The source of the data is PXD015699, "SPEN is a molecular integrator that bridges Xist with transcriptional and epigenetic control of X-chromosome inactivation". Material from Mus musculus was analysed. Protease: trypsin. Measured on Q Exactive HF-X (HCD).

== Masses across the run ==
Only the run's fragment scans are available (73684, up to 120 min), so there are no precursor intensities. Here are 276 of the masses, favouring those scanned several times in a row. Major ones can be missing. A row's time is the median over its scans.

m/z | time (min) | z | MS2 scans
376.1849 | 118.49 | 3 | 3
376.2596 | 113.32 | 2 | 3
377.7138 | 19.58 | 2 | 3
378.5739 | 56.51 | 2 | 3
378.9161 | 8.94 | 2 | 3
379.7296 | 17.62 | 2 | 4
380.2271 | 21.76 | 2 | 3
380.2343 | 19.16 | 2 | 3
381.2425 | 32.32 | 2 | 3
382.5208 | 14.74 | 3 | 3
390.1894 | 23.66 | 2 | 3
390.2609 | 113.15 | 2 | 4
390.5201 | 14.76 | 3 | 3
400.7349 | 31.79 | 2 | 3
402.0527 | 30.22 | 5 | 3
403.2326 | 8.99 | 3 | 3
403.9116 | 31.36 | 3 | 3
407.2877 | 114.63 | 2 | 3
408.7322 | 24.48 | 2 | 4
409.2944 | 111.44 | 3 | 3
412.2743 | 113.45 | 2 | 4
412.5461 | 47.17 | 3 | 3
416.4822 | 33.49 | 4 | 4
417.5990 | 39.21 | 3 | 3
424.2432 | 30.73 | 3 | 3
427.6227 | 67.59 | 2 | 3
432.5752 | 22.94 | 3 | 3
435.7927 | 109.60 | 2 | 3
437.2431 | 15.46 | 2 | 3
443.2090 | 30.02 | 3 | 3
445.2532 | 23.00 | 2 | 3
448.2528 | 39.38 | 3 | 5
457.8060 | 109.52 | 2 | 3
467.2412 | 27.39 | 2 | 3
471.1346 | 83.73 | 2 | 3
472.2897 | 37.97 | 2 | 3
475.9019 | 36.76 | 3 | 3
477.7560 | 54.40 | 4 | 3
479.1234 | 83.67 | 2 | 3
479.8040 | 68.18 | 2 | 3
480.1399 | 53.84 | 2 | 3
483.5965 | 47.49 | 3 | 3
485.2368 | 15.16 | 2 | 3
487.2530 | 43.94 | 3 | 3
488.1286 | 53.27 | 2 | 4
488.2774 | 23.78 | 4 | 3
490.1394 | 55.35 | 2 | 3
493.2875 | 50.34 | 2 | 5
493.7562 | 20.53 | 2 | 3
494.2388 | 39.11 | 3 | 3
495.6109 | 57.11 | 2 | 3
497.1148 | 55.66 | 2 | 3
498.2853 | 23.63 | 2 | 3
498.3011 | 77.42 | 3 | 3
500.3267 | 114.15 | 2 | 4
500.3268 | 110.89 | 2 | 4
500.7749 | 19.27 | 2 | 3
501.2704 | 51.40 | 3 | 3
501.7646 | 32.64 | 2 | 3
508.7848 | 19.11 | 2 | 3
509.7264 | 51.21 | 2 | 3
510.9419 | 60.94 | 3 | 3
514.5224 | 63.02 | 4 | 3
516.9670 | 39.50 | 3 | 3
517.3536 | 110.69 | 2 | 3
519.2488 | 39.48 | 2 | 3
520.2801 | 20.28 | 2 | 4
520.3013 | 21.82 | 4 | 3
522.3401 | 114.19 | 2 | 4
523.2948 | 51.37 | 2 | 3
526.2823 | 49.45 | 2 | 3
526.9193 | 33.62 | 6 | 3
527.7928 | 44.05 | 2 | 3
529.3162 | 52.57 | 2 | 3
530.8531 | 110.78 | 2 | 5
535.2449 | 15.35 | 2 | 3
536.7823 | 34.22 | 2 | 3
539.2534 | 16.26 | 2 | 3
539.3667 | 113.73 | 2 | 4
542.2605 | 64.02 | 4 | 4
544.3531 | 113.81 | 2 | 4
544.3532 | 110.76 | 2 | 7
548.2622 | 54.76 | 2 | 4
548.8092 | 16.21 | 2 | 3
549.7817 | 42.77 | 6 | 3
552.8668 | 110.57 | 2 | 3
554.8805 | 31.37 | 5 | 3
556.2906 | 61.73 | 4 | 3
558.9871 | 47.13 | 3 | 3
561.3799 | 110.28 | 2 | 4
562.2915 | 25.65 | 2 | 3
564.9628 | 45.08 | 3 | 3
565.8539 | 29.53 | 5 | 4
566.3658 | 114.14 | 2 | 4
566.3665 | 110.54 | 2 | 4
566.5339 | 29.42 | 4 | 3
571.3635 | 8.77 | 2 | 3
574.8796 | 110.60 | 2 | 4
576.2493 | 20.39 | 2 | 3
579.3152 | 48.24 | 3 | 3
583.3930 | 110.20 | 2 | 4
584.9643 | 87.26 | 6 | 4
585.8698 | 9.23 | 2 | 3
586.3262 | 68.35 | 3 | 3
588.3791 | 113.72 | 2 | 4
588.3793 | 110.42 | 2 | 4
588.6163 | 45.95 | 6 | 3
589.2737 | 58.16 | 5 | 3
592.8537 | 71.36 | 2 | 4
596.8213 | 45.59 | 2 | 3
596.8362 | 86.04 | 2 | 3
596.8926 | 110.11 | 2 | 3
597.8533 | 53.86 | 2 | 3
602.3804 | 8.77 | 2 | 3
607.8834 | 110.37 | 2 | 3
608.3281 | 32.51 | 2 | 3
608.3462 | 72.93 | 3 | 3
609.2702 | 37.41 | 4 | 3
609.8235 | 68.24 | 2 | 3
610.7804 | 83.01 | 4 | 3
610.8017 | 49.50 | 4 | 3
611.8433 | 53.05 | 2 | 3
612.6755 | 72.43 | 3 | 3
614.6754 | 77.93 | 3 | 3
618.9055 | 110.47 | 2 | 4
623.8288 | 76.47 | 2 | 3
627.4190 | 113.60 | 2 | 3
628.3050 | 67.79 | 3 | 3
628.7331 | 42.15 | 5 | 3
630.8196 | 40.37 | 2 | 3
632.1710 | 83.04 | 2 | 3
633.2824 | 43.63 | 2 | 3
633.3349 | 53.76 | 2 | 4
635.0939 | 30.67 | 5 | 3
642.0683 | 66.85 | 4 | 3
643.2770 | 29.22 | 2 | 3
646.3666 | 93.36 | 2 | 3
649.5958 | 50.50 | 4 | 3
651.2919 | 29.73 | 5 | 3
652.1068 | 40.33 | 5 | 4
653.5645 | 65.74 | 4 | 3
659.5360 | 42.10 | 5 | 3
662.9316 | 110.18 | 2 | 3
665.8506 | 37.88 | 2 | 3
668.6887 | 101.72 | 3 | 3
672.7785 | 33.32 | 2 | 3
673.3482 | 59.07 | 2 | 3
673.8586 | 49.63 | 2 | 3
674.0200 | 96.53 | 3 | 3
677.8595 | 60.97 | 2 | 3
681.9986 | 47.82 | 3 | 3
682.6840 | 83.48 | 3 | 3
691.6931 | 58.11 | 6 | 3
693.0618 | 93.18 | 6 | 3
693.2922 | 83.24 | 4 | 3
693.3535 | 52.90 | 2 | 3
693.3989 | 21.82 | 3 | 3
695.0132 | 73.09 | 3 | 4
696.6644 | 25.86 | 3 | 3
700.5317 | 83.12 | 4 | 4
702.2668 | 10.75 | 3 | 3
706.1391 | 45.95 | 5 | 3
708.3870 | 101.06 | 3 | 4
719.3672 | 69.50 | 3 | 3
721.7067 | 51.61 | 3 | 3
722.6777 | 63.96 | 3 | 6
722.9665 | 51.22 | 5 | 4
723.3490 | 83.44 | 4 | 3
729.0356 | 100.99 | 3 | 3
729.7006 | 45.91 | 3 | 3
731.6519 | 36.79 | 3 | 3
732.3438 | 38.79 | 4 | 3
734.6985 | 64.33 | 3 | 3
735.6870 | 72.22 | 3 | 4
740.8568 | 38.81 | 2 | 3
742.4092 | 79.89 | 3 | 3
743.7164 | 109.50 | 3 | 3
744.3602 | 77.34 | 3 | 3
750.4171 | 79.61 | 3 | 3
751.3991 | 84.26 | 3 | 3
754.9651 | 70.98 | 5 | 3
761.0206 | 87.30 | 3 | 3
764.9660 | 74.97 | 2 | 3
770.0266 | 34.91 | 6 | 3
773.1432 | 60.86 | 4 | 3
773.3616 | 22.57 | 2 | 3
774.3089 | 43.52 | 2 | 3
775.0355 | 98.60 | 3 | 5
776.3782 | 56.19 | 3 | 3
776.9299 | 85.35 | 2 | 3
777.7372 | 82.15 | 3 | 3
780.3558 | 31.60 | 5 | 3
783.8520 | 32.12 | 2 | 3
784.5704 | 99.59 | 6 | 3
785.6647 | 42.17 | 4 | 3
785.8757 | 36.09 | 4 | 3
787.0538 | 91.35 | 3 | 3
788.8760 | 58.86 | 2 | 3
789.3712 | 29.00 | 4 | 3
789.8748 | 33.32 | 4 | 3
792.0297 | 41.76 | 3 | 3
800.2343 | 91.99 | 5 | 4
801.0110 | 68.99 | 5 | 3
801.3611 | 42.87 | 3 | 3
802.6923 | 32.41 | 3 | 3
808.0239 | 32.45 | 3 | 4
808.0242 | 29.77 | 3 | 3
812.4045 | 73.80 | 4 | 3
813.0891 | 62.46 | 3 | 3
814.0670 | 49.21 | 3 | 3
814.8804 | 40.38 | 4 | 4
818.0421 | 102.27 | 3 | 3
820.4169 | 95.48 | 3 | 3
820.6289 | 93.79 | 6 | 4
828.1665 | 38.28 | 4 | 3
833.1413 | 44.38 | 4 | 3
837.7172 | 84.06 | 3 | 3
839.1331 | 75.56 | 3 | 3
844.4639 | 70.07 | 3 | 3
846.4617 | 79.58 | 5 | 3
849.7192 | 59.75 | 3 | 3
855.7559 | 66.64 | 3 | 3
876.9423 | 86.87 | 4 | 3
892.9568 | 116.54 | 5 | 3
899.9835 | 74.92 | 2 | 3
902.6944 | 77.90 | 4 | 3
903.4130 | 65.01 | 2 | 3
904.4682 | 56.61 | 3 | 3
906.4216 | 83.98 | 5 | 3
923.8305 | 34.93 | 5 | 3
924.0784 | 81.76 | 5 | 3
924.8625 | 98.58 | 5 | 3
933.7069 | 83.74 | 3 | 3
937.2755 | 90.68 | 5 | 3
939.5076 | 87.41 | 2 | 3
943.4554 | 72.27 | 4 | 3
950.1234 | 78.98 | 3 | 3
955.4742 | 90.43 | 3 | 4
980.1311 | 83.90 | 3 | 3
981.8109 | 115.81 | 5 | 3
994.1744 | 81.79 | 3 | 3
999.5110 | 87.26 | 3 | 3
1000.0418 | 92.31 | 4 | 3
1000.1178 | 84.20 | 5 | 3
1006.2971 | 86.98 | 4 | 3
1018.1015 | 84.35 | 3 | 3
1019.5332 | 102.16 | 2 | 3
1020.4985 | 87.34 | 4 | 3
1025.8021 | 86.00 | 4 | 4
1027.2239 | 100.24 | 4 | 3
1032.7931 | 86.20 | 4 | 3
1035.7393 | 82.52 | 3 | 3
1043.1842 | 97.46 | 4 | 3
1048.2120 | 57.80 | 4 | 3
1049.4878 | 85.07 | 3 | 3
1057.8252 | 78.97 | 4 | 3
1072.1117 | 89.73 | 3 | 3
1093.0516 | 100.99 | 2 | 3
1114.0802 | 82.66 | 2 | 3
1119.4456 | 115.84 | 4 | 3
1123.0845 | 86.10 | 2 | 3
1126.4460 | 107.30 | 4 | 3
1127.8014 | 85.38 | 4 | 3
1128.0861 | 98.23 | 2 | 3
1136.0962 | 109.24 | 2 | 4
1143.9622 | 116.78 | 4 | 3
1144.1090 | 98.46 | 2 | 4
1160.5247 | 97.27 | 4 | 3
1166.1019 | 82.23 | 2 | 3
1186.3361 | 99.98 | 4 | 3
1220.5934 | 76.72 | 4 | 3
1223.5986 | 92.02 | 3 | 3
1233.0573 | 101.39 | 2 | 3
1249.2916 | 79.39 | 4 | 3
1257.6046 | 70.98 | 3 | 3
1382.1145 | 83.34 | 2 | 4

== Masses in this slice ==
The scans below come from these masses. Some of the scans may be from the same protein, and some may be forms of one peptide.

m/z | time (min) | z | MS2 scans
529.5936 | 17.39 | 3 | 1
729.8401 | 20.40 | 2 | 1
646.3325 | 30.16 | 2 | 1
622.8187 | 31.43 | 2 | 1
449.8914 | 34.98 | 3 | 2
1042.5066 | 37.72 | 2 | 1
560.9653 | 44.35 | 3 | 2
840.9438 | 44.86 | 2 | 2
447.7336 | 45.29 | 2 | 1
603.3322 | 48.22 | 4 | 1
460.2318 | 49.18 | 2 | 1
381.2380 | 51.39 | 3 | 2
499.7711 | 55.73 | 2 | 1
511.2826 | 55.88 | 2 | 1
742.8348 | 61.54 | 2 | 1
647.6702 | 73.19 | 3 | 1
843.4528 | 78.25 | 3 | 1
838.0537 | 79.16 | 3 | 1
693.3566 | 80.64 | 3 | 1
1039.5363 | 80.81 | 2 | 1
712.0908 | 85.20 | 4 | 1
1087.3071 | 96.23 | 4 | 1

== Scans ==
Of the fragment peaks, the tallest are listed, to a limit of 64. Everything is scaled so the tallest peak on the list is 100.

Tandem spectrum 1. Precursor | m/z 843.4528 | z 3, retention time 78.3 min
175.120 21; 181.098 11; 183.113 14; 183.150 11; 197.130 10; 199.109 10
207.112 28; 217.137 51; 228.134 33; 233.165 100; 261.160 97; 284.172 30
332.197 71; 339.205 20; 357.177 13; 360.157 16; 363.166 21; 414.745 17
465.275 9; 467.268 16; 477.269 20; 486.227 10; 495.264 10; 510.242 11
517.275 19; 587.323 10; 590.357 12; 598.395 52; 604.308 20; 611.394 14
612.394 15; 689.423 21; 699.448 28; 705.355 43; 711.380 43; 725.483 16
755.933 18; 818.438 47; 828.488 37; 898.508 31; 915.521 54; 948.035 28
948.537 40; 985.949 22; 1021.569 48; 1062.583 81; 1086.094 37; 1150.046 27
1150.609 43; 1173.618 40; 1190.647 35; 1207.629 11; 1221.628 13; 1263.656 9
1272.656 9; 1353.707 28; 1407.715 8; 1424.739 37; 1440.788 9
Candidate peptides: {"AGVEEFVDGLHEKLNTVVITASAK with an M+1 precursor": 0.90}
Source protein: Protein TASOR (Tasor, Q69ZR9)
Identified fragments: 228.134 is b(3), 357.177 is b(4), 477.269 is y(5), 486.227 is b(5), 590.357 is y(6), 689.423 is y(7), 755.933 is y(14)(2+), 898.508 is y(17)(2+), 948.035 is y(18)(2+), 948.537 is y(18)(2+)+i, 1021.569 is y(19)(2+), 1086.094 is y(20)(2+), 1150.609 is y(21)(2+)

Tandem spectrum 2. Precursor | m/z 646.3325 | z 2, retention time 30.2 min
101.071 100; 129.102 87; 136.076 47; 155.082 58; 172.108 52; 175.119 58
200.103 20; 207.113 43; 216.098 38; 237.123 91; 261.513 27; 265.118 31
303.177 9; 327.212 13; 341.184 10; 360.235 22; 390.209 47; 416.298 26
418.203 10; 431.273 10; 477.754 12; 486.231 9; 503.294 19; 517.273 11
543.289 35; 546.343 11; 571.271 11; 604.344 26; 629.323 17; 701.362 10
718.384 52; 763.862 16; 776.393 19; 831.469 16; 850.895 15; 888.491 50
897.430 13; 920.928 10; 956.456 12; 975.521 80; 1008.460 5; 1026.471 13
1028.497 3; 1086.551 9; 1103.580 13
Candidate peptides: {"TSQSGLNTLSQR": 0.99}
Source protein: Aurora kinase B (Aurkb, O70126)
Identified fragments: 101.071 is immonium Q, 175.119 is y(1), 303.177 is y(2), 390.209 is y(3), 503.294 is y(4), 543.289 is y(10)-H2O(2+), 604.344 is y(5), 701.362 is y(6)-NH3, 718.384 is y(6), 831.469 is y(7), 888.491 is y(8), 975.521 is y(9), 1086.551 is y(10)-NH3, 1103.580 is y(10)

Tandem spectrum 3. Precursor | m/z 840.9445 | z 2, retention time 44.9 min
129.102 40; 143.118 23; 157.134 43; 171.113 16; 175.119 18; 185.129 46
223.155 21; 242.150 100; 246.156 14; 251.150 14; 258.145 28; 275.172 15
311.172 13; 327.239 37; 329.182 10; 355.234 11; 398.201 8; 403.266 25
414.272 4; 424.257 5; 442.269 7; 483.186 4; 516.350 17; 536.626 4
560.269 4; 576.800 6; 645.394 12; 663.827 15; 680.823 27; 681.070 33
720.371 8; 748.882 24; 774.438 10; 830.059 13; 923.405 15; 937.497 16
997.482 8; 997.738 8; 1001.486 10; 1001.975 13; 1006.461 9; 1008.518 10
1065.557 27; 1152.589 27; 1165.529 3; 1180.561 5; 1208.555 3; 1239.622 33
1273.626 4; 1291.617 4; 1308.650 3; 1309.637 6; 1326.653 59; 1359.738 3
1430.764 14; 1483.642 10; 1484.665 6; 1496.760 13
Candidate peptides: {"ALGLSSSGAYEELKQK": 0.99}
Source protein: Protein TASOR (Tasor, Q69ZR9)
Identified fragments: 129.102 is y(1)-H2O, 143.118 is LG-CO internal, 157.134 is a(2), 171.113 is LG internal, 185.129 is b(2), 242.150 is b(3), 258.145 is y(2)-NH3, 275.172 is y(2), 327.239 is a(4), 355.234 is b(4), 403.266 is y(3), 414.272 is a(5), 424.257 is b(5)-H2O, 442.269 is b(5), 516.350 is y(4), 576.800 is y(10)(2+), 645.394 is y(5), 663.827 is y(12)(2+), 720.371 is y(13)(2+), 748.882 is y(14)(2+), 774.438 is y(6), 937.497 is y(7), 1065.557 is y(9), 1152.589 is y(10), 1165.529 is b(12), 1239.622 is y(11), 1308.650 is y(12)-H2O, 1309.637 is y(12)-NH3, 1326.653 is y(12), 1496.760 is y(14)

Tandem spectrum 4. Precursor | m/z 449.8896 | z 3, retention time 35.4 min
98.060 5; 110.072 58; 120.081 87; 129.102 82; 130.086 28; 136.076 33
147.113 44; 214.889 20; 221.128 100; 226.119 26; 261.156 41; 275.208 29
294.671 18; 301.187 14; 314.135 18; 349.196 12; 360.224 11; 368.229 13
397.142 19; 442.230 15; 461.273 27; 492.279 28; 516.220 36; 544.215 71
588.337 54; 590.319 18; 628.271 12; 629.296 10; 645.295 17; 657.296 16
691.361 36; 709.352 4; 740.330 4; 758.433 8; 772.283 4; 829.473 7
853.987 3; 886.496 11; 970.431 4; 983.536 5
Candidate peptides: {"HSDGFLTETVNK": 0.99}
Source protein: Protein TASOR (Tasor, Q69ZR9)
Identified fragments: 110.072 is immonium H, 120.081 is immonium F, 129.102 is y(1)-H2O, 130.086 is y(1)-NH3, 147.113 is y(1), 261.156 is y(2), 360.224 is y(3), 397.142 is b(4), 461.273 is y(4), 516.220 is a(5), 544.215 is b(5), 590.319 is y(5), 657.296 is b(6), 691.361 is y(6), 740.330 is b(7)-H2O, 970.431 is b(9)-H2O

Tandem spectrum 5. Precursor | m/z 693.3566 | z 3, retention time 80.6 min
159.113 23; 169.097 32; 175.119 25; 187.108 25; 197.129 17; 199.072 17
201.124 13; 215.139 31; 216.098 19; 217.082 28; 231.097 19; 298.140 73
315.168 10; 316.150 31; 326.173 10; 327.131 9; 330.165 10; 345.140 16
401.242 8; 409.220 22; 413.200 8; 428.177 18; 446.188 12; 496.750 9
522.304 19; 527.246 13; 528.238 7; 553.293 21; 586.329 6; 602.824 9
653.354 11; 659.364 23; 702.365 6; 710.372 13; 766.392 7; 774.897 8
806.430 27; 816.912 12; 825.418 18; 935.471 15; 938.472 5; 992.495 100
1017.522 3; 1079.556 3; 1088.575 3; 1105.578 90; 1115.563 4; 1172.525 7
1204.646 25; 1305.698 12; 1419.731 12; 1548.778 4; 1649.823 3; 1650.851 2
Candidate peptides: {"VSEITENTVLGEFHLFSR": 0.99}
Source protein: Protein TASOR (Tasor, Q69ZR9)
Identified fragments: 159.113 is a(2), 169.097 is b(2)-H2O, 175.119 is y(1), 187.108 is b(2), 197.129 is IT-H2O internal, 199.072 is SE-H2O internal, 201.124 is TV internal, 215.139 is IT internal, 216.098 is NT internal, 217.082 is SE internal, 231.097 is TE internal, 298.140 is b(3)-H2O, 315.168 is NTV internal, 316.150 is b(3), 327.131 is TEN-H2O internal, 330.165 is SEI internal, 345.140 is TEN internal, 409.220 is y(3), 446.188 is TENT internal, 496.750 is y(8)(2+), 522.304 is y(4), 553.293 is y(9)(2+), 602.824 is y(10)(2+), 653.354 is y(11)(2+), 659.364 is y(5), 710.372 is y(12)(2+), 774.897 is y(13)(2+), 806.430 is y(6), 816.912 is y(14)-NH3(2+), 825.418 is y(14)(2+), 935.471 is y(7), 992.495 is y(8), 1105.578 is y(9), 1204.646 is y(10), 1305.698 is y(11), 1419.731 is y(12), 1548.778 is y(13), 1649.823 is y(14)

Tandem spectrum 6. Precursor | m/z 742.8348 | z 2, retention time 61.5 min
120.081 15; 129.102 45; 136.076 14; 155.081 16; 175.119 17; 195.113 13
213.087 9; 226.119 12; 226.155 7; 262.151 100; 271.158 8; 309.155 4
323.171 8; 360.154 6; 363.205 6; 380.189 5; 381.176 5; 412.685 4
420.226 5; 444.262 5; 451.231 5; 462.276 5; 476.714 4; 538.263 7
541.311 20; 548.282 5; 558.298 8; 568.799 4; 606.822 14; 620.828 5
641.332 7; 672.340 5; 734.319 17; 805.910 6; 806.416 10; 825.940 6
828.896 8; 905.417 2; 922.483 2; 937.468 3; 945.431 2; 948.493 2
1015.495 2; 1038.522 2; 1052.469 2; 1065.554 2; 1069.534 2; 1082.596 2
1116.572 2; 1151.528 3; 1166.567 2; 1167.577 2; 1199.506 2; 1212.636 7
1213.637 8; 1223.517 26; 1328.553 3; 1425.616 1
Candidate peptides: {"REFFMFSYDSR": 0.99}
Source protein: Protein TASOR (Tasor, Q69ZR9)
Identified fragments: 120.081 is immonium F, 136.076 is immonium Y, 175.119 is y(1), 262.151 is y(2), 360.154 is y(3)-NH3, 734.319 is prec-NH3(2+), 945.431 is b(7), 1052.469 is y(8), 1199.506 is y(9), 1223.517 is b(9), 1328.553 is y(10)

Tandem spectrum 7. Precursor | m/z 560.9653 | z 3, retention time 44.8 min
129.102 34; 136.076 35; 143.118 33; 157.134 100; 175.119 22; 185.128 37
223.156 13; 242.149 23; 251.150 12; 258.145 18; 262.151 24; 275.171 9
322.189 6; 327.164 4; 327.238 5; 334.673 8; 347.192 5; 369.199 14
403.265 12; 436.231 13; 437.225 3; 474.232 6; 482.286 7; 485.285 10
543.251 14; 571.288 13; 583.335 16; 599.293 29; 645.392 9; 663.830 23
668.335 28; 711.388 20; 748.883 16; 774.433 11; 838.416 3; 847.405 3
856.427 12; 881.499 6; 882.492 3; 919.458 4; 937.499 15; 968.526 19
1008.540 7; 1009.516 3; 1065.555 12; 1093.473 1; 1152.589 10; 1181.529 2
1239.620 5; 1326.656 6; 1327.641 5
Same neutral mass as scan 3, in a different charge state and at about the same time. Recurring here: scan 3's y(6), y(7), y(9), y(10), y(11), y(12), y(12)(2+) and y(14)(2+).
Candidate peptides: {"ALGLSSSGAYEELKQK": 0.99}
Source protein: Protein TASOR (Tasor, Q69ZR9)
Identified fragments: 129.102 is y(1)-H2O, 136.076 is immonium Y, 157.134 is a(2), 185.128 is b(2), 242.149 is b(3), 258.145 is y(2)-NH3, 275.171 is y(2), 403.265 is y(3), 645.392 is y(5), 663.830 is y(12)(2+), 748.883 is y(14)(2+), 774.433 is y(6), 937.499 is y(7), 1008.540 is y(8), 1065.555 is y(9), 1152.589 is y(10), 1239.620 is y(11), 1326.656 is y(12)
Further peaks fit a co-eluting peptide: HIANYISGIQTIGHR (3+, m/z 560.64): 175.119 is y(1), 251.150 is b(2), 322.189 is b(3), 369.199 is y(3), 436.231 is b(4), 482.286 is y(4), 583.335 is y(5), 599.293 is b(5), 711.388 is y(6), 856.427 is b(8), 881.499 is y(8), 968.526 is y(9)

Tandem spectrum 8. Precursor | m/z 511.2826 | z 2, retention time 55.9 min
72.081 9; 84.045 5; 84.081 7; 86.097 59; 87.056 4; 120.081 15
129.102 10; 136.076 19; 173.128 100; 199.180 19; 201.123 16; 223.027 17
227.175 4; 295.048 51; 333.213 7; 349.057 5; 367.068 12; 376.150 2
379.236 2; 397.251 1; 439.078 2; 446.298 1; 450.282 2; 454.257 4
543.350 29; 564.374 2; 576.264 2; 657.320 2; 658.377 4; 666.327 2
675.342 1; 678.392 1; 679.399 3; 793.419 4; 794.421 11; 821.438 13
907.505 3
Candidate peptides: {"SIYDPLSVK": 0.99}
Source protein: Protein TASOR (Tasor, Q69ZR9)
Identified fragments: 72.081 is immonium V, 84.081 is immonium K-NH3, 86.097 is immonium L/I, 129.102 is y(1)-H2O, 136.076 is immonium Y, 173.128 is a(2), 201.123 is b(2), 333.213 is y(3), 376.150 is YDP internal, 446.298 is y(4), 543.350 is y(5), 576.264 is b(5), 658.377 is y(6), 821.438 is y(7)

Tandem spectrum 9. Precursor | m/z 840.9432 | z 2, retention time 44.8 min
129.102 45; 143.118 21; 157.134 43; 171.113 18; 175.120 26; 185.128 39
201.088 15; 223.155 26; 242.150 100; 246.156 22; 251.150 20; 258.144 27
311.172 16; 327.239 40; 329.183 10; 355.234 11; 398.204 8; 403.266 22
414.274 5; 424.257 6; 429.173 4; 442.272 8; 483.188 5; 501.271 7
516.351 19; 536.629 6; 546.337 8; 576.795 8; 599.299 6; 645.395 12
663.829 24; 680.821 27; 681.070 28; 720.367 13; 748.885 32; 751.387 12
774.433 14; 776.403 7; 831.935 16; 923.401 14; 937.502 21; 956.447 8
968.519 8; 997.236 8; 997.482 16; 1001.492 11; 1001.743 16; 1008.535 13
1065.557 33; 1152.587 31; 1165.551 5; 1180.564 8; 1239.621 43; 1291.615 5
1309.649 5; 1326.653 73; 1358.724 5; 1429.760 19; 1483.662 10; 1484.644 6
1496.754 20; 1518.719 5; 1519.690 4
The same neutral mass as scan 7, in a different charge state and at about the same time. Recurring here: that scan's y(7), y(8), y(9), y(10), y(11), y(12), y(12)(2+) and y(14)(2+).
Candidate peptides: {"ALGLSSSGAYEELKQK": 0.99}
Source protein: Protein TASOR (Tasor, Q69ZR9)
Identified fragments: 129.102 is y(1)-H2O, 143.118 is LG-CO internal, 157.134 is a(2), 171.113 is LG internal, 185.128 is b(2), 242.150 is b(3), 258.144 is y(2)-NH3, 327.239 is a(4), 355.234 is b(4), 403.266 is y(3), 424.257 is b(5)-H2O, 516.351 is y(4), 576.795 is y(10)(2+), 645.395 is y(5), 663.829 is y(12)(2+), 720.367 is y(13)(2+), 748.885 is y(14)(2+), 774.433 is y(6), 831.935 is prec-H2O(2+), 937.502 is y(7), 1008.535 is y(8), 1065.557 is y(9), 1152.587 is y(10), 1165.551 is b(12), 1239.621 is y(11), 1326.653 is y(12), 1496.754 is y(14)

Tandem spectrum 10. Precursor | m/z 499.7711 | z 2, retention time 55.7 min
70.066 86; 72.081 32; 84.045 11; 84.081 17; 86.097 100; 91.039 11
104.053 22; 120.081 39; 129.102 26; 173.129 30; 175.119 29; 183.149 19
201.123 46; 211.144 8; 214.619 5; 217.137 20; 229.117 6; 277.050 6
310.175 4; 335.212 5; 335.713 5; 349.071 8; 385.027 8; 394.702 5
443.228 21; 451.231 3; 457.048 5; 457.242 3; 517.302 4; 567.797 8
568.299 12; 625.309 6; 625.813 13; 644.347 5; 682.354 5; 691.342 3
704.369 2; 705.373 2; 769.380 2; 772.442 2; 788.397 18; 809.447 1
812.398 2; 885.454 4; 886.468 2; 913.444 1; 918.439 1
Candidate peptides: {"IPPSFFYK": 0.98}
Source protein: Protein TASOR (Tasor, Q69ZR9)
Identified fragments: 70.066 is immonium P, 84.081 is immonium K-NH3, 86.097 is immonium L/I, 120.081 is immonium F, 129.102 is y(1)-H2O, 183.149 is a(2), 211.144 is b(2), 310.175 is y(2), 394.702 is y(6)(2+), 443.228 is y(7)(2+), 457.242 is y(3), 691.342 is y(5), 788.397 is y(6), 885.454 is y(7)

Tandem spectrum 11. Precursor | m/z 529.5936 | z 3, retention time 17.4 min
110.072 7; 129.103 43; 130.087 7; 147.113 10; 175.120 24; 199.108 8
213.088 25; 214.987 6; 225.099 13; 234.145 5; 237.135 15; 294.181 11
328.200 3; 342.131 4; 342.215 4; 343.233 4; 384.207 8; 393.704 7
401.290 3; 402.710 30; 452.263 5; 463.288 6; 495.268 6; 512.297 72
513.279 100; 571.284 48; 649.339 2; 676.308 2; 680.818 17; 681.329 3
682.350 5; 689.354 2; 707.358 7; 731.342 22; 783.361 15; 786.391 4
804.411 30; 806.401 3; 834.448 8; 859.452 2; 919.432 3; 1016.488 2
Candidate peptides: {"KNVGGDPDPEDTKSK": 0.99}
Source protein: Protein TASOR (Tasor, Q69ZR9)
Identified fragments: 129.103 is y(1)-H2O, 130.087 is y(1)-NH3, 147.113 is y(1), 234.145 is y(2), 342.131 is DPE internal, 342.215 is b(3), 393.704 is y(7)-H2O(2+), 402.710 is y(7)(2+), 463.288 is y(4), 571.284 is b(6), 689.354 is y(6)-H2O, 707.358 is y(6), 783.361 is b(8), 804.411 is y(7), 919.432 is y(8), 1016.488 is y(9)

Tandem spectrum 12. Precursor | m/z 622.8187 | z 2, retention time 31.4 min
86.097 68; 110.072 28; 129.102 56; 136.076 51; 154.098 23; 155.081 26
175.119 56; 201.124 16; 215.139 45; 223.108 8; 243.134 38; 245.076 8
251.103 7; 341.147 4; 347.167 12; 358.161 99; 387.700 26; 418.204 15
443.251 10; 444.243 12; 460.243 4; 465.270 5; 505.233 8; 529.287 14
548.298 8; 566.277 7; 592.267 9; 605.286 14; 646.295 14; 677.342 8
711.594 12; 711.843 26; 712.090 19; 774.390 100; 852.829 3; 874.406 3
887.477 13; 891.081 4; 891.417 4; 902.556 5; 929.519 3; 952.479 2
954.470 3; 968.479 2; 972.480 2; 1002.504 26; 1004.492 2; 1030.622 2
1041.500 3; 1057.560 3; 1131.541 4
Candidate peptides: {"LEDLPENMRK": 0.99}
Source protein: Protein TASOR (Tasor, Q69ZR9)
Identified fragments: 86.097 is immonium L/I, 129.102 is y(1)-H2O, 215.139 is a(2), 243.134 is b(2), 245.076 is ED internal, 341.147 is PEN internal, 358.161 is b(3), 387.700 is y(6)(2+), 444.243 is y(7)(2+), 548.298 is y(4), 566.277 is y(9)(2+), 677.342 is y(5), 774.390 is y(6), 887.477 is y(7), 1002.504 is y(8), 1131.541 is y(9)

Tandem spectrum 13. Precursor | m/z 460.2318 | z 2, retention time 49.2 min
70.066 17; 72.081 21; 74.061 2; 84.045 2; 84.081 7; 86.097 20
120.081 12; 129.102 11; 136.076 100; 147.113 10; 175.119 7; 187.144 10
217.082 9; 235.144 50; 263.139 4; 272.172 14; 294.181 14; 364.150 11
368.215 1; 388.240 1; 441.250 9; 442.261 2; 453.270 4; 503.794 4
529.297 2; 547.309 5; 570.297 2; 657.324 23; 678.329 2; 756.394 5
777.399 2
Candidate peptides: {"YVSEFFK": 0.99}
Source protein: Protein TASOR (Tasor, Q69ZR9)
Identified fragments: 72.081 is immonium V, 84.045 is immonium E-H2O, 84.081 is immonium K-NH3, 120.081 is immonium F, 129.102 is y(1)-H2O, 136.076 is immonium Y, 147.113 is y(1), 217.082 is SE internal, 235.144 is a(2), 263.139 is b(2), 294.181 is y(2), 364.150 is SEF internal, 441.250 is y(3), 570.297 is y(4), 657.324 is y(5), 756.394 is y(6)

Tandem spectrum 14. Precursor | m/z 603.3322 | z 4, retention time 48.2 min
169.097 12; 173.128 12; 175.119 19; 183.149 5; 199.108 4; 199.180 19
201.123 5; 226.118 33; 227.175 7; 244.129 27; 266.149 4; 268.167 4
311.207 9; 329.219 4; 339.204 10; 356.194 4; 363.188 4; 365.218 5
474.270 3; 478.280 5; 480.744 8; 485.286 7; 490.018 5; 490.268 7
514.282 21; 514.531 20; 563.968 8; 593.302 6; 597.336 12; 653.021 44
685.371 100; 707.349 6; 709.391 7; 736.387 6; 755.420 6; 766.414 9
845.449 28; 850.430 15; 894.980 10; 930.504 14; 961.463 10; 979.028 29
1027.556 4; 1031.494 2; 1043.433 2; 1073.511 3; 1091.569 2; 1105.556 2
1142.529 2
Candidate peptides: {"GVSLPPAVSANHSHAAAALASLGRR": 0.90}
Source protein: Protein TASOR (Tasor, Q69ZR9)
Identified fragments: 169.097 is PA internal, 173.128 is SL-CO internal, 175.119 is y(1), 201.123 is SL internal, 226.118 is b(3)-H2O, 244.129 is b(3), 266.149 is PPA internal, 268.167 is PAV internal, 339.204 is b(4)-H2O, 365.218 is PPAV internal, 563.968 is y(17)(3+), 653.021 is y(20)(3+), 685.371 is y(21)(3+), 709.391 is y(14)(2+), 766.414 is y(15)(2+), 845.449 is y(17)(2+), 894.980 is y(18)(2+), 930.504 is y(19)(2+), 979.028 is y(20)(2+), 1027.556 is y(21)(2+)

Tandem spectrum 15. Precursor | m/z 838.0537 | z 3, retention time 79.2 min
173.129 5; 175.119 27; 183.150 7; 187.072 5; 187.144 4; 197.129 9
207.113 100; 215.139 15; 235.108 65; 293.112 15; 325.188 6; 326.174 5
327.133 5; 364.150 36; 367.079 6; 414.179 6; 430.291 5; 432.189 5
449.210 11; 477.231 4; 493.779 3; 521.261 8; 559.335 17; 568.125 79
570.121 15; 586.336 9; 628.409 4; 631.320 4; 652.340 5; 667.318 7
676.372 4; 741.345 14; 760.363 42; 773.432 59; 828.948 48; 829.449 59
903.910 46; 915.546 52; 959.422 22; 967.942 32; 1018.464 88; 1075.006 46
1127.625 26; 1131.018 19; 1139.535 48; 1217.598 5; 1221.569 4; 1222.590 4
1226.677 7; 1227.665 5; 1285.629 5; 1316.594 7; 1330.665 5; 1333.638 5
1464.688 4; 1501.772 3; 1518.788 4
Candidate peptides: {"AYELTQYYFYEYGFDEVRR": 0.99}
Source protein: Protein TASOR (Tasor, Q69ZR9)
Identified fragments: 175.119 is y(1), 187.144 is LT-CO internal, 197.129 is LT-H2O internal, 207.113 is a(2), 215.139 is LT internal, 235.108 is b(2), 293.112 is YE internal, 327.133 is YY internal, 364.150 is b(3), 430.291 is y(3), 477.231 is b(4), 521.261 is y(8)(2+), 559.335 is y(4), 667.318 is y(10)(2+), 903.910 is y(13)(2+), 959.422 is y(14)-NH3(2+), 967.942 is y(14)(2+), 1018.464 is y(15)(2+), 1075.006 is y(16)(2+), 1131.018 is y(17)-NH3(2+), 1139.535 is y(17)(2+), 1316.594 is y(10)-NH3, 1333.638 is y(10)

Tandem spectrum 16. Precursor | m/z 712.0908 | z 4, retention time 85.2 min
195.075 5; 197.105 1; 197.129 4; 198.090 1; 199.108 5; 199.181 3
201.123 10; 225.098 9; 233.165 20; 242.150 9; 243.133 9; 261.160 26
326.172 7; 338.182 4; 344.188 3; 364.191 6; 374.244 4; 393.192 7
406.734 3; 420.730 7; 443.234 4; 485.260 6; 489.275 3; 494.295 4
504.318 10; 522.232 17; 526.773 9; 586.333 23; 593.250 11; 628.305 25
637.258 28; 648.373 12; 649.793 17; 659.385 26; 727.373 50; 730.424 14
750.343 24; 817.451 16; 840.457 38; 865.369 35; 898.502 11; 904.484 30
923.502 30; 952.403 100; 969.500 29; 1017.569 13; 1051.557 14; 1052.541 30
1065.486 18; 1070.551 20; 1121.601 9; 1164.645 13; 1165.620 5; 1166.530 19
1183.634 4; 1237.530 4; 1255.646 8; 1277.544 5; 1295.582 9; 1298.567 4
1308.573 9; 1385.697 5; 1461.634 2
Candidate peptides: {"SHIDDCLHTYIYQPEMYQLSIFK with an M+1 precursor": 0.85}
Source protein: Protein TASOR (Tasor, Q69ZR9)
Identified fragments: 197.105 is a(2), 225.098 is b(2), 338.182 is b(3), 494.295 is y(4), 593.250 is b(10)(2+), 649.793 is b(11)(2+), 898.502 is y(7), 1255.646 is y(10), 1298.567 is b(11), 1461.634 is b(12)

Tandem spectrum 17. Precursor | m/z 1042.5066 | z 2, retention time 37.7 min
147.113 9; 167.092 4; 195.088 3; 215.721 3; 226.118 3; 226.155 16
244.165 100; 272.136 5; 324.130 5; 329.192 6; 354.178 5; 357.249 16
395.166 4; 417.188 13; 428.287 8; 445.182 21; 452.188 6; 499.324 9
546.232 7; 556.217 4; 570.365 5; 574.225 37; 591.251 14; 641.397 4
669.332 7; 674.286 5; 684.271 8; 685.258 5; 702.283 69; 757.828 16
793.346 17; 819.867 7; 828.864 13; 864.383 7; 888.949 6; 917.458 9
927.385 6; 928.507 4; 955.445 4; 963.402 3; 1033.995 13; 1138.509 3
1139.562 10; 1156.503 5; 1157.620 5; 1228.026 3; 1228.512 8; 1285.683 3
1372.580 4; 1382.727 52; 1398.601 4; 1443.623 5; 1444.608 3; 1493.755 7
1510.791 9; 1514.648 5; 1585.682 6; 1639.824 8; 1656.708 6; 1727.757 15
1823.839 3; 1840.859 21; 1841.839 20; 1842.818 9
Candidate peptides: {"SYGHEQPQQTSEAAAAALPK": 0.99}
Source protein: Protein TASOR (Tasor, Q69ZR9)
Identified fragments: 147.113 is y(1), 167.092 is GH-CO internal, 195.088 is GH internal, 226.118 is QP internal, 226.155 is y(2)-H2O, 244.165 is y(2), 324.130 is GHE internal, 354.178 is QPQ internal, 357.249 is y(3), 395.166 is HEQ internal, 417.188 is a(4), 428.287 is y(4), 445.182 is b(4), 452.188 is GHEQ internal, 499.324 is y(5), 546.232 is a(5), 556.217 is b(5)-H2O, 570.365 is y(6), 574.225 is b(5), 641.397 is y(7), 674.286 is a(6), 684.271 is b(6)-H2O, 685.258 is b(6)-NH3, 702.283 is b(6), 757.828 is b(14)(2+), 793.346 is b(15)(2+), 819.867 is b(16)-H2O(2+), 828.864 is b(16)(2+), 864.383 is b(17)(2+), 888.949 is y(17)(2+), 917.458 is y(18)(2+), 928.507 is y(10), 1033.995 is prec-NH3(2+), 1156.503 is b(10), 1157.620 is y(12), 1285.683 is y(13), 1372.580 is b(12), 1382.727 is y(14), 1443.623 is b(13), 1493.755 is y(15)-NH3, 1510.791 is y(15), 1514.648 is b(14), 1585.682 is b(15), 1639.824 is y(16), 1727.757 is b(17), 1840.859 is b(18)

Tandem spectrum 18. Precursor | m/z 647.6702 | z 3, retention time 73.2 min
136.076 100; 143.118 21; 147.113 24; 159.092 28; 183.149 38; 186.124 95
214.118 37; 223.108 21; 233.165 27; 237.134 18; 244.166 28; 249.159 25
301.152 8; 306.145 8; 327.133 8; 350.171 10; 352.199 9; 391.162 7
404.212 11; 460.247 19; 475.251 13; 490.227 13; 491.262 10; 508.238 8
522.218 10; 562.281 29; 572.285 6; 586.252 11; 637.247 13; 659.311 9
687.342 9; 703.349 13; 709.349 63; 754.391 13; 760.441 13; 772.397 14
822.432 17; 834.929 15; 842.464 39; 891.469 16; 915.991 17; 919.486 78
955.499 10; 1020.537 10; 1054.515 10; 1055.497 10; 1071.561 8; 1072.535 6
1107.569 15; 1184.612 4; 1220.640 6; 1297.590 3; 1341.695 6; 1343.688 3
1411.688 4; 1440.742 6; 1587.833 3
Candidate peptides: {"NVSYVSAISTPIFSAQEK": 0.99}
Source protein: Protein TASOR (Tasor, Q69ZR9)
Identified fragments: 136.076 is immonium Y, 147.113 is y(1), 186.124 is a(2), 214.118 is b(2), 301.152 is b(3), 306.145 is FSA internal, 350.171 is VSY internal, 404.212 is y(3), 460.247 is y(8)(2+), 475.251 is y(4), 562.281 is y(5), 703.349 is b(7)-H2O, 709.349 is y(6), 822.432 is y(7), 919.486 is y(8), 1020.537 is y(9), 1107.569 is y(10), 1220.640 is y(11)
Further peaks fit a co-eluting peptide: THLYGSLLYYLQIAQRPDEPDTLEAAKK (5+, m/z 647.54): 352.199 is b(3), 572.285 is b(5), 659.311 is b(6), 772.397 is b(7)

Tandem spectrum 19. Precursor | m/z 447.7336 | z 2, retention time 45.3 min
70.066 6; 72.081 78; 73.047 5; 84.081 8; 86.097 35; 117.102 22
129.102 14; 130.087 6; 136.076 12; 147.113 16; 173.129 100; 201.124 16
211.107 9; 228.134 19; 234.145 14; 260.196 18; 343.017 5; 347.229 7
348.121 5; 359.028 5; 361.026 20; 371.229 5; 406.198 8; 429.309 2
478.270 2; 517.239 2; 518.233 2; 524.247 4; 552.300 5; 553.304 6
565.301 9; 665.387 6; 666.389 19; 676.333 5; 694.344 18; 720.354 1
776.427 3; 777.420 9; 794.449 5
Candidate peptides: {"SLESMLSK": 0.99}
Source protein: Protein TASOR (Tasor, Q69ZR9)
Identified fragments: 84.081 is immonium K-NH3, 86.097 is immonium L/I, 129.102 is y(1)-H2O, 130.087 is y(1)-NH3, 147.113 is y(1), 173.129 is a(2), 201.124 is b(2), 234.145 is y(2), 347.229 is y(3), 348.121 is ESM internal, 478.270 is y(4), 565.301 is y(5), 676.333 is y(6)-H2O, 694.344 is y(6)

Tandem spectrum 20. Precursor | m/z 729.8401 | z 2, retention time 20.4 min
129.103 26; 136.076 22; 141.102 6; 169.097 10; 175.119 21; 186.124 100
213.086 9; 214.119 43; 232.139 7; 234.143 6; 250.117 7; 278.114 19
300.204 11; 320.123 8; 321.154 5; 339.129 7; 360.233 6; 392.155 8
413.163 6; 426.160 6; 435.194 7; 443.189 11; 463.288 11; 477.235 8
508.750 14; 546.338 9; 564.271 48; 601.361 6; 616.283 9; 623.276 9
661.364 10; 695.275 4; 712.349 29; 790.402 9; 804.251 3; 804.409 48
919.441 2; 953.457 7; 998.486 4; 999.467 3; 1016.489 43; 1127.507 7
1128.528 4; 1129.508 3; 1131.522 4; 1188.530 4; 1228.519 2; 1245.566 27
Relative to scan 11, the neutral mass is about 128.09 Da lighter. The peaks in common include scan 11's y(2), y(4), y(7), y(8) and y(9). Moved by the same mass: that scan's b(3) to 214.119 (b(2) here), b(6) to 443.189 (b(5) here).
Candidate peptides: {"NVGGDPDPEDTKSK": 0.99}
Source protein: Protein TASOR (Tasor, Q69ZR9)
Identified fragments: 129.103 is y(1)-H2O, 186.124 is a(2), 213.086 is DP internal, 214.119 is b(2), 234.143 is y(2), 426.160 is b(5)-NH3, 443.189 is b(5), 463.288 is y(4), 508.750 is y(9)(2+), 623.276 is y(12)(2+), 804.409 is y(7), 919.441 is y(8), 998.486 is y(9)-H2O, 999.467 is y(9)-NH3, 1016.489 is y(9), 1131.522 is y(10), 1188.530 is y(11), 1228.519 is y(12)-NH3, 1245.566 is y(12)

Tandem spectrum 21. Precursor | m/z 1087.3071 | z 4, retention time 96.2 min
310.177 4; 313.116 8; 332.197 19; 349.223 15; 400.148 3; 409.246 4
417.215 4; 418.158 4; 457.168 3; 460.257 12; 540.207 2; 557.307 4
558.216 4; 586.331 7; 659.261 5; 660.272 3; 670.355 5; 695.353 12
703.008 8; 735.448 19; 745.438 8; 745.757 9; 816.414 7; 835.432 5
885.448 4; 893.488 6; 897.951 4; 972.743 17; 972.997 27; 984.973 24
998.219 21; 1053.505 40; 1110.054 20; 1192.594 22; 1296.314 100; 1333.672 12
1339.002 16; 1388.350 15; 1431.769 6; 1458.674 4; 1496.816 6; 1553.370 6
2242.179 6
Candidate peptides: {"ALFQPLTPGSREFEDVLNILHSSYLEPSSVTYFNYRR": 0.90}
Source protein: Protein TASOR (Tasor, Q69ZR9)
Identified fragments: 332.197 is b(3), 409.246 is PLTP internal, 460.257 is b(4), 557.307 is b(5), 695.353 is y(11)(2+), 816.414 is y(13)(2+), 885.448 is b(16)-H2O(2+), 897.951 is y(14)(2+), 984.973 is y(16)(2+), 1053.505 is y(17)(2+), 1110.054 is y(18)(2+), 1192.594 is y(30)(3+), 1296.314 is y(33)(3+), 1339.002 is y(34)(3+)

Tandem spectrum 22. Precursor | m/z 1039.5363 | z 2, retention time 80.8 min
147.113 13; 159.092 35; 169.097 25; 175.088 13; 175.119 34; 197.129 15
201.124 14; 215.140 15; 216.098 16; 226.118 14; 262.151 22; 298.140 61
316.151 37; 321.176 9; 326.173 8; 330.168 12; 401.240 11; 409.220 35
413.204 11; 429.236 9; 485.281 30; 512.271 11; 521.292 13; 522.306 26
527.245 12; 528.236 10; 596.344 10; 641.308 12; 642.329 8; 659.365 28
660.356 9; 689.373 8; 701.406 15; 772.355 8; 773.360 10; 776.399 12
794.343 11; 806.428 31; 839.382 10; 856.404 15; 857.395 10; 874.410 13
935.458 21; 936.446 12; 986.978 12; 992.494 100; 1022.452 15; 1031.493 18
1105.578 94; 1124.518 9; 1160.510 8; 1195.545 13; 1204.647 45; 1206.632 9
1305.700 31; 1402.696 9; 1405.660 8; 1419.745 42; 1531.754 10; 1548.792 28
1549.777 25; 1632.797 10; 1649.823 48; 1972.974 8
The same neutral mass as scan 5, at another charge and at about the same time. Recurring here: scan 5's y(7), y(8), y(9), y(10), y(11), y(12), y(13) and y(14).
Candidate peptides: {"VSEITENTVLGEFHLFSR": 0.99}
Source protein: Protein TASOR (Tasor, Q69ZR9)
Identified fragments: 169.097 is b(2)-H2O, 175.119 is y(1), 197.129 is IT-H2O internal, 201.124 is TV internal, 215.140 is IT internal, 216.098 is NT internal, 262.151 is y(2), 298.140 is b(3)-H2O, 316.151 is b(3), 330.168 is SEI internal, 401.240 is a(4), 409.220 is y(3), 429.236 is b(4), 512.271 is b(5)-H2O, 522.306 is y(4), 641.308 is b(6)-H2O, 642.329 is y(5)-NH3, 659.365 is y(5), 773.360 is b(7), 806.428 is y(6), 856.404 is b(8)-H2O, 857.395 is b(8)-NH3, 874.410 is b(8), 935.458 is y(7), 992.494 is y(8), 1105.578 is y(9), 1204.647 is y(10), 1305.700 is y(11), 1402.696 is b(13)-NH3, 1419.745 is y(12), 1531.754 is y(13)-NH3, 1548.792 is y(13), 1632.797 is y(14)-NH3, 1649.823 is y(14)

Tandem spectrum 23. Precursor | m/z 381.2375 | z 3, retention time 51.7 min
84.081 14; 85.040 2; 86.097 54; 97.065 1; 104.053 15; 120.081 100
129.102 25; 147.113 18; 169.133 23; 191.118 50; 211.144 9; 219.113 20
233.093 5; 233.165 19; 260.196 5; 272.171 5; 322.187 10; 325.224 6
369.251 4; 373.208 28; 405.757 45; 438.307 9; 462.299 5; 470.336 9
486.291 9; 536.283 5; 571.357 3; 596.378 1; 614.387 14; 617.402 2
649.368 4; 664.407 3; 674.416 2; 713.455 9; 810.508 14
Candidate peptides: {"AFLPVKLPEK": 0.99}
Source protein: Protein TASOR (Tasor, Q69ZR9)
Identified fragments: 84.081 is immonium K-NH3, 86.097 is immonium L/I, 120.081 is immonium F, 129.102 is y(1)-H2O, 147.113 is y(1), 191.118 is a(2), 211.144 is LP internal, 219.113 is b(2), 325.224 is PVK internal, 373.208 is y(3), 405.757 is y(7)(2+), 438.307 is LPVK internal, 462.299 is y(8)(2+), 486.291 is y(4), 596.378 is y(5)-H2O, 614.387 is y(5), 664.407 is PVKLPE internal, 713.455 is y(6), 810.508 is y(7)

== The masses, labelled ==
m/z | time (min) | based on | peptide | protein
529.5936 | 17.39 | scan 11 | KNVGGDPDPEDTKSK | Tasor
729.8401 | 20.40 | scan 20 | NVGGDPDPEDTKSK | Tasor
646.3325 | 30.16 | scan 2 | TSQSGLNTLSQR | Aurkb
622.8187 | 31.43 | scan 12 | LEDLPENMRK | Tasor
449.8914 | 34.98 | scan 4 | HSDGFLTETVNK | Tasor
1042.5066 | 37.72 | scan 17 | SYGHEQPQQTSEAAAAALPK | Tasor
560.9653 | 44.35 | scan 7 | ALGLSSSGAYEELKQK | Tasor
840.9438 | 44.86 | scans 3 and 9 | ALGLSSSGAYEELKQK | Tasor
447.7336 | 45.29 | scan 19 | SLESMLSK | Tasor
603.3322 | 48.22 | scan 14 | GVSLPPAVSANHSHAAAALASLGRR | Tasor
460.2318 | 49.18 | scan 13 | YVSEFFK | Tasor
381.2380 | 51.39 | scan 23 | AFLPVKLPEK | Tasor
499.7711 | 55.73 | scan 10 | IPPSFFYK | Tasor
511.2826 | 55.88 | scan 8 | SIYDPLSVK | Tasor
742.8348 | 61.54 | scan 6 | REFFMFSYDSR | Tasor
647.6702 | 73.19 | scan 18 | NVSYVSAISTPIFSAQEK | Tasor
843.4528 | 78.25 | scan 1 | AGVEEFVDGLHEKLNTVVITASAK with an M+1 precursor | Tasor
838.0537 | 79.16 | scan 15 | AYELTQYYFYEYGFDEVRR | Tasor
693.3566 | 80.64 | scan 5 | VSEITENTVLGEFHLFSR | Tasor
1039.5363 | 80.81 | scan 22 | VSEITENTVLGEFHLFSR | Tasor
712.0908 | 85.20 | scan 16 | SHIDDCLHTYIYQPEMYQLSIFK with an M+1 precursor | Tasor
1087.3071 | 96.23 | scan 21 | ALFQPLTPGSREFEDVLNILHSSYLEPSSVTYFNYRR | Tasor

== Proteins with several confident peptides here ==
- Scans 1, 3, 4, 5, 6, 7, 8, 9, 10, 11, 12, 13, 14, 15, 16, 17, 18, 19, 20, 21, 22 and 23: 19 peptides of Protein TASOR (Tasor, Q69ZR9). These scans cover residues 63-82, 106-142, 245-261, 289-307, 376-385, 401-408, 552-558, 566-576, 591-613, 688-702, 709-718, 777-804, 968-985, 995-1012 and 1027-1075 of its 1610 residues.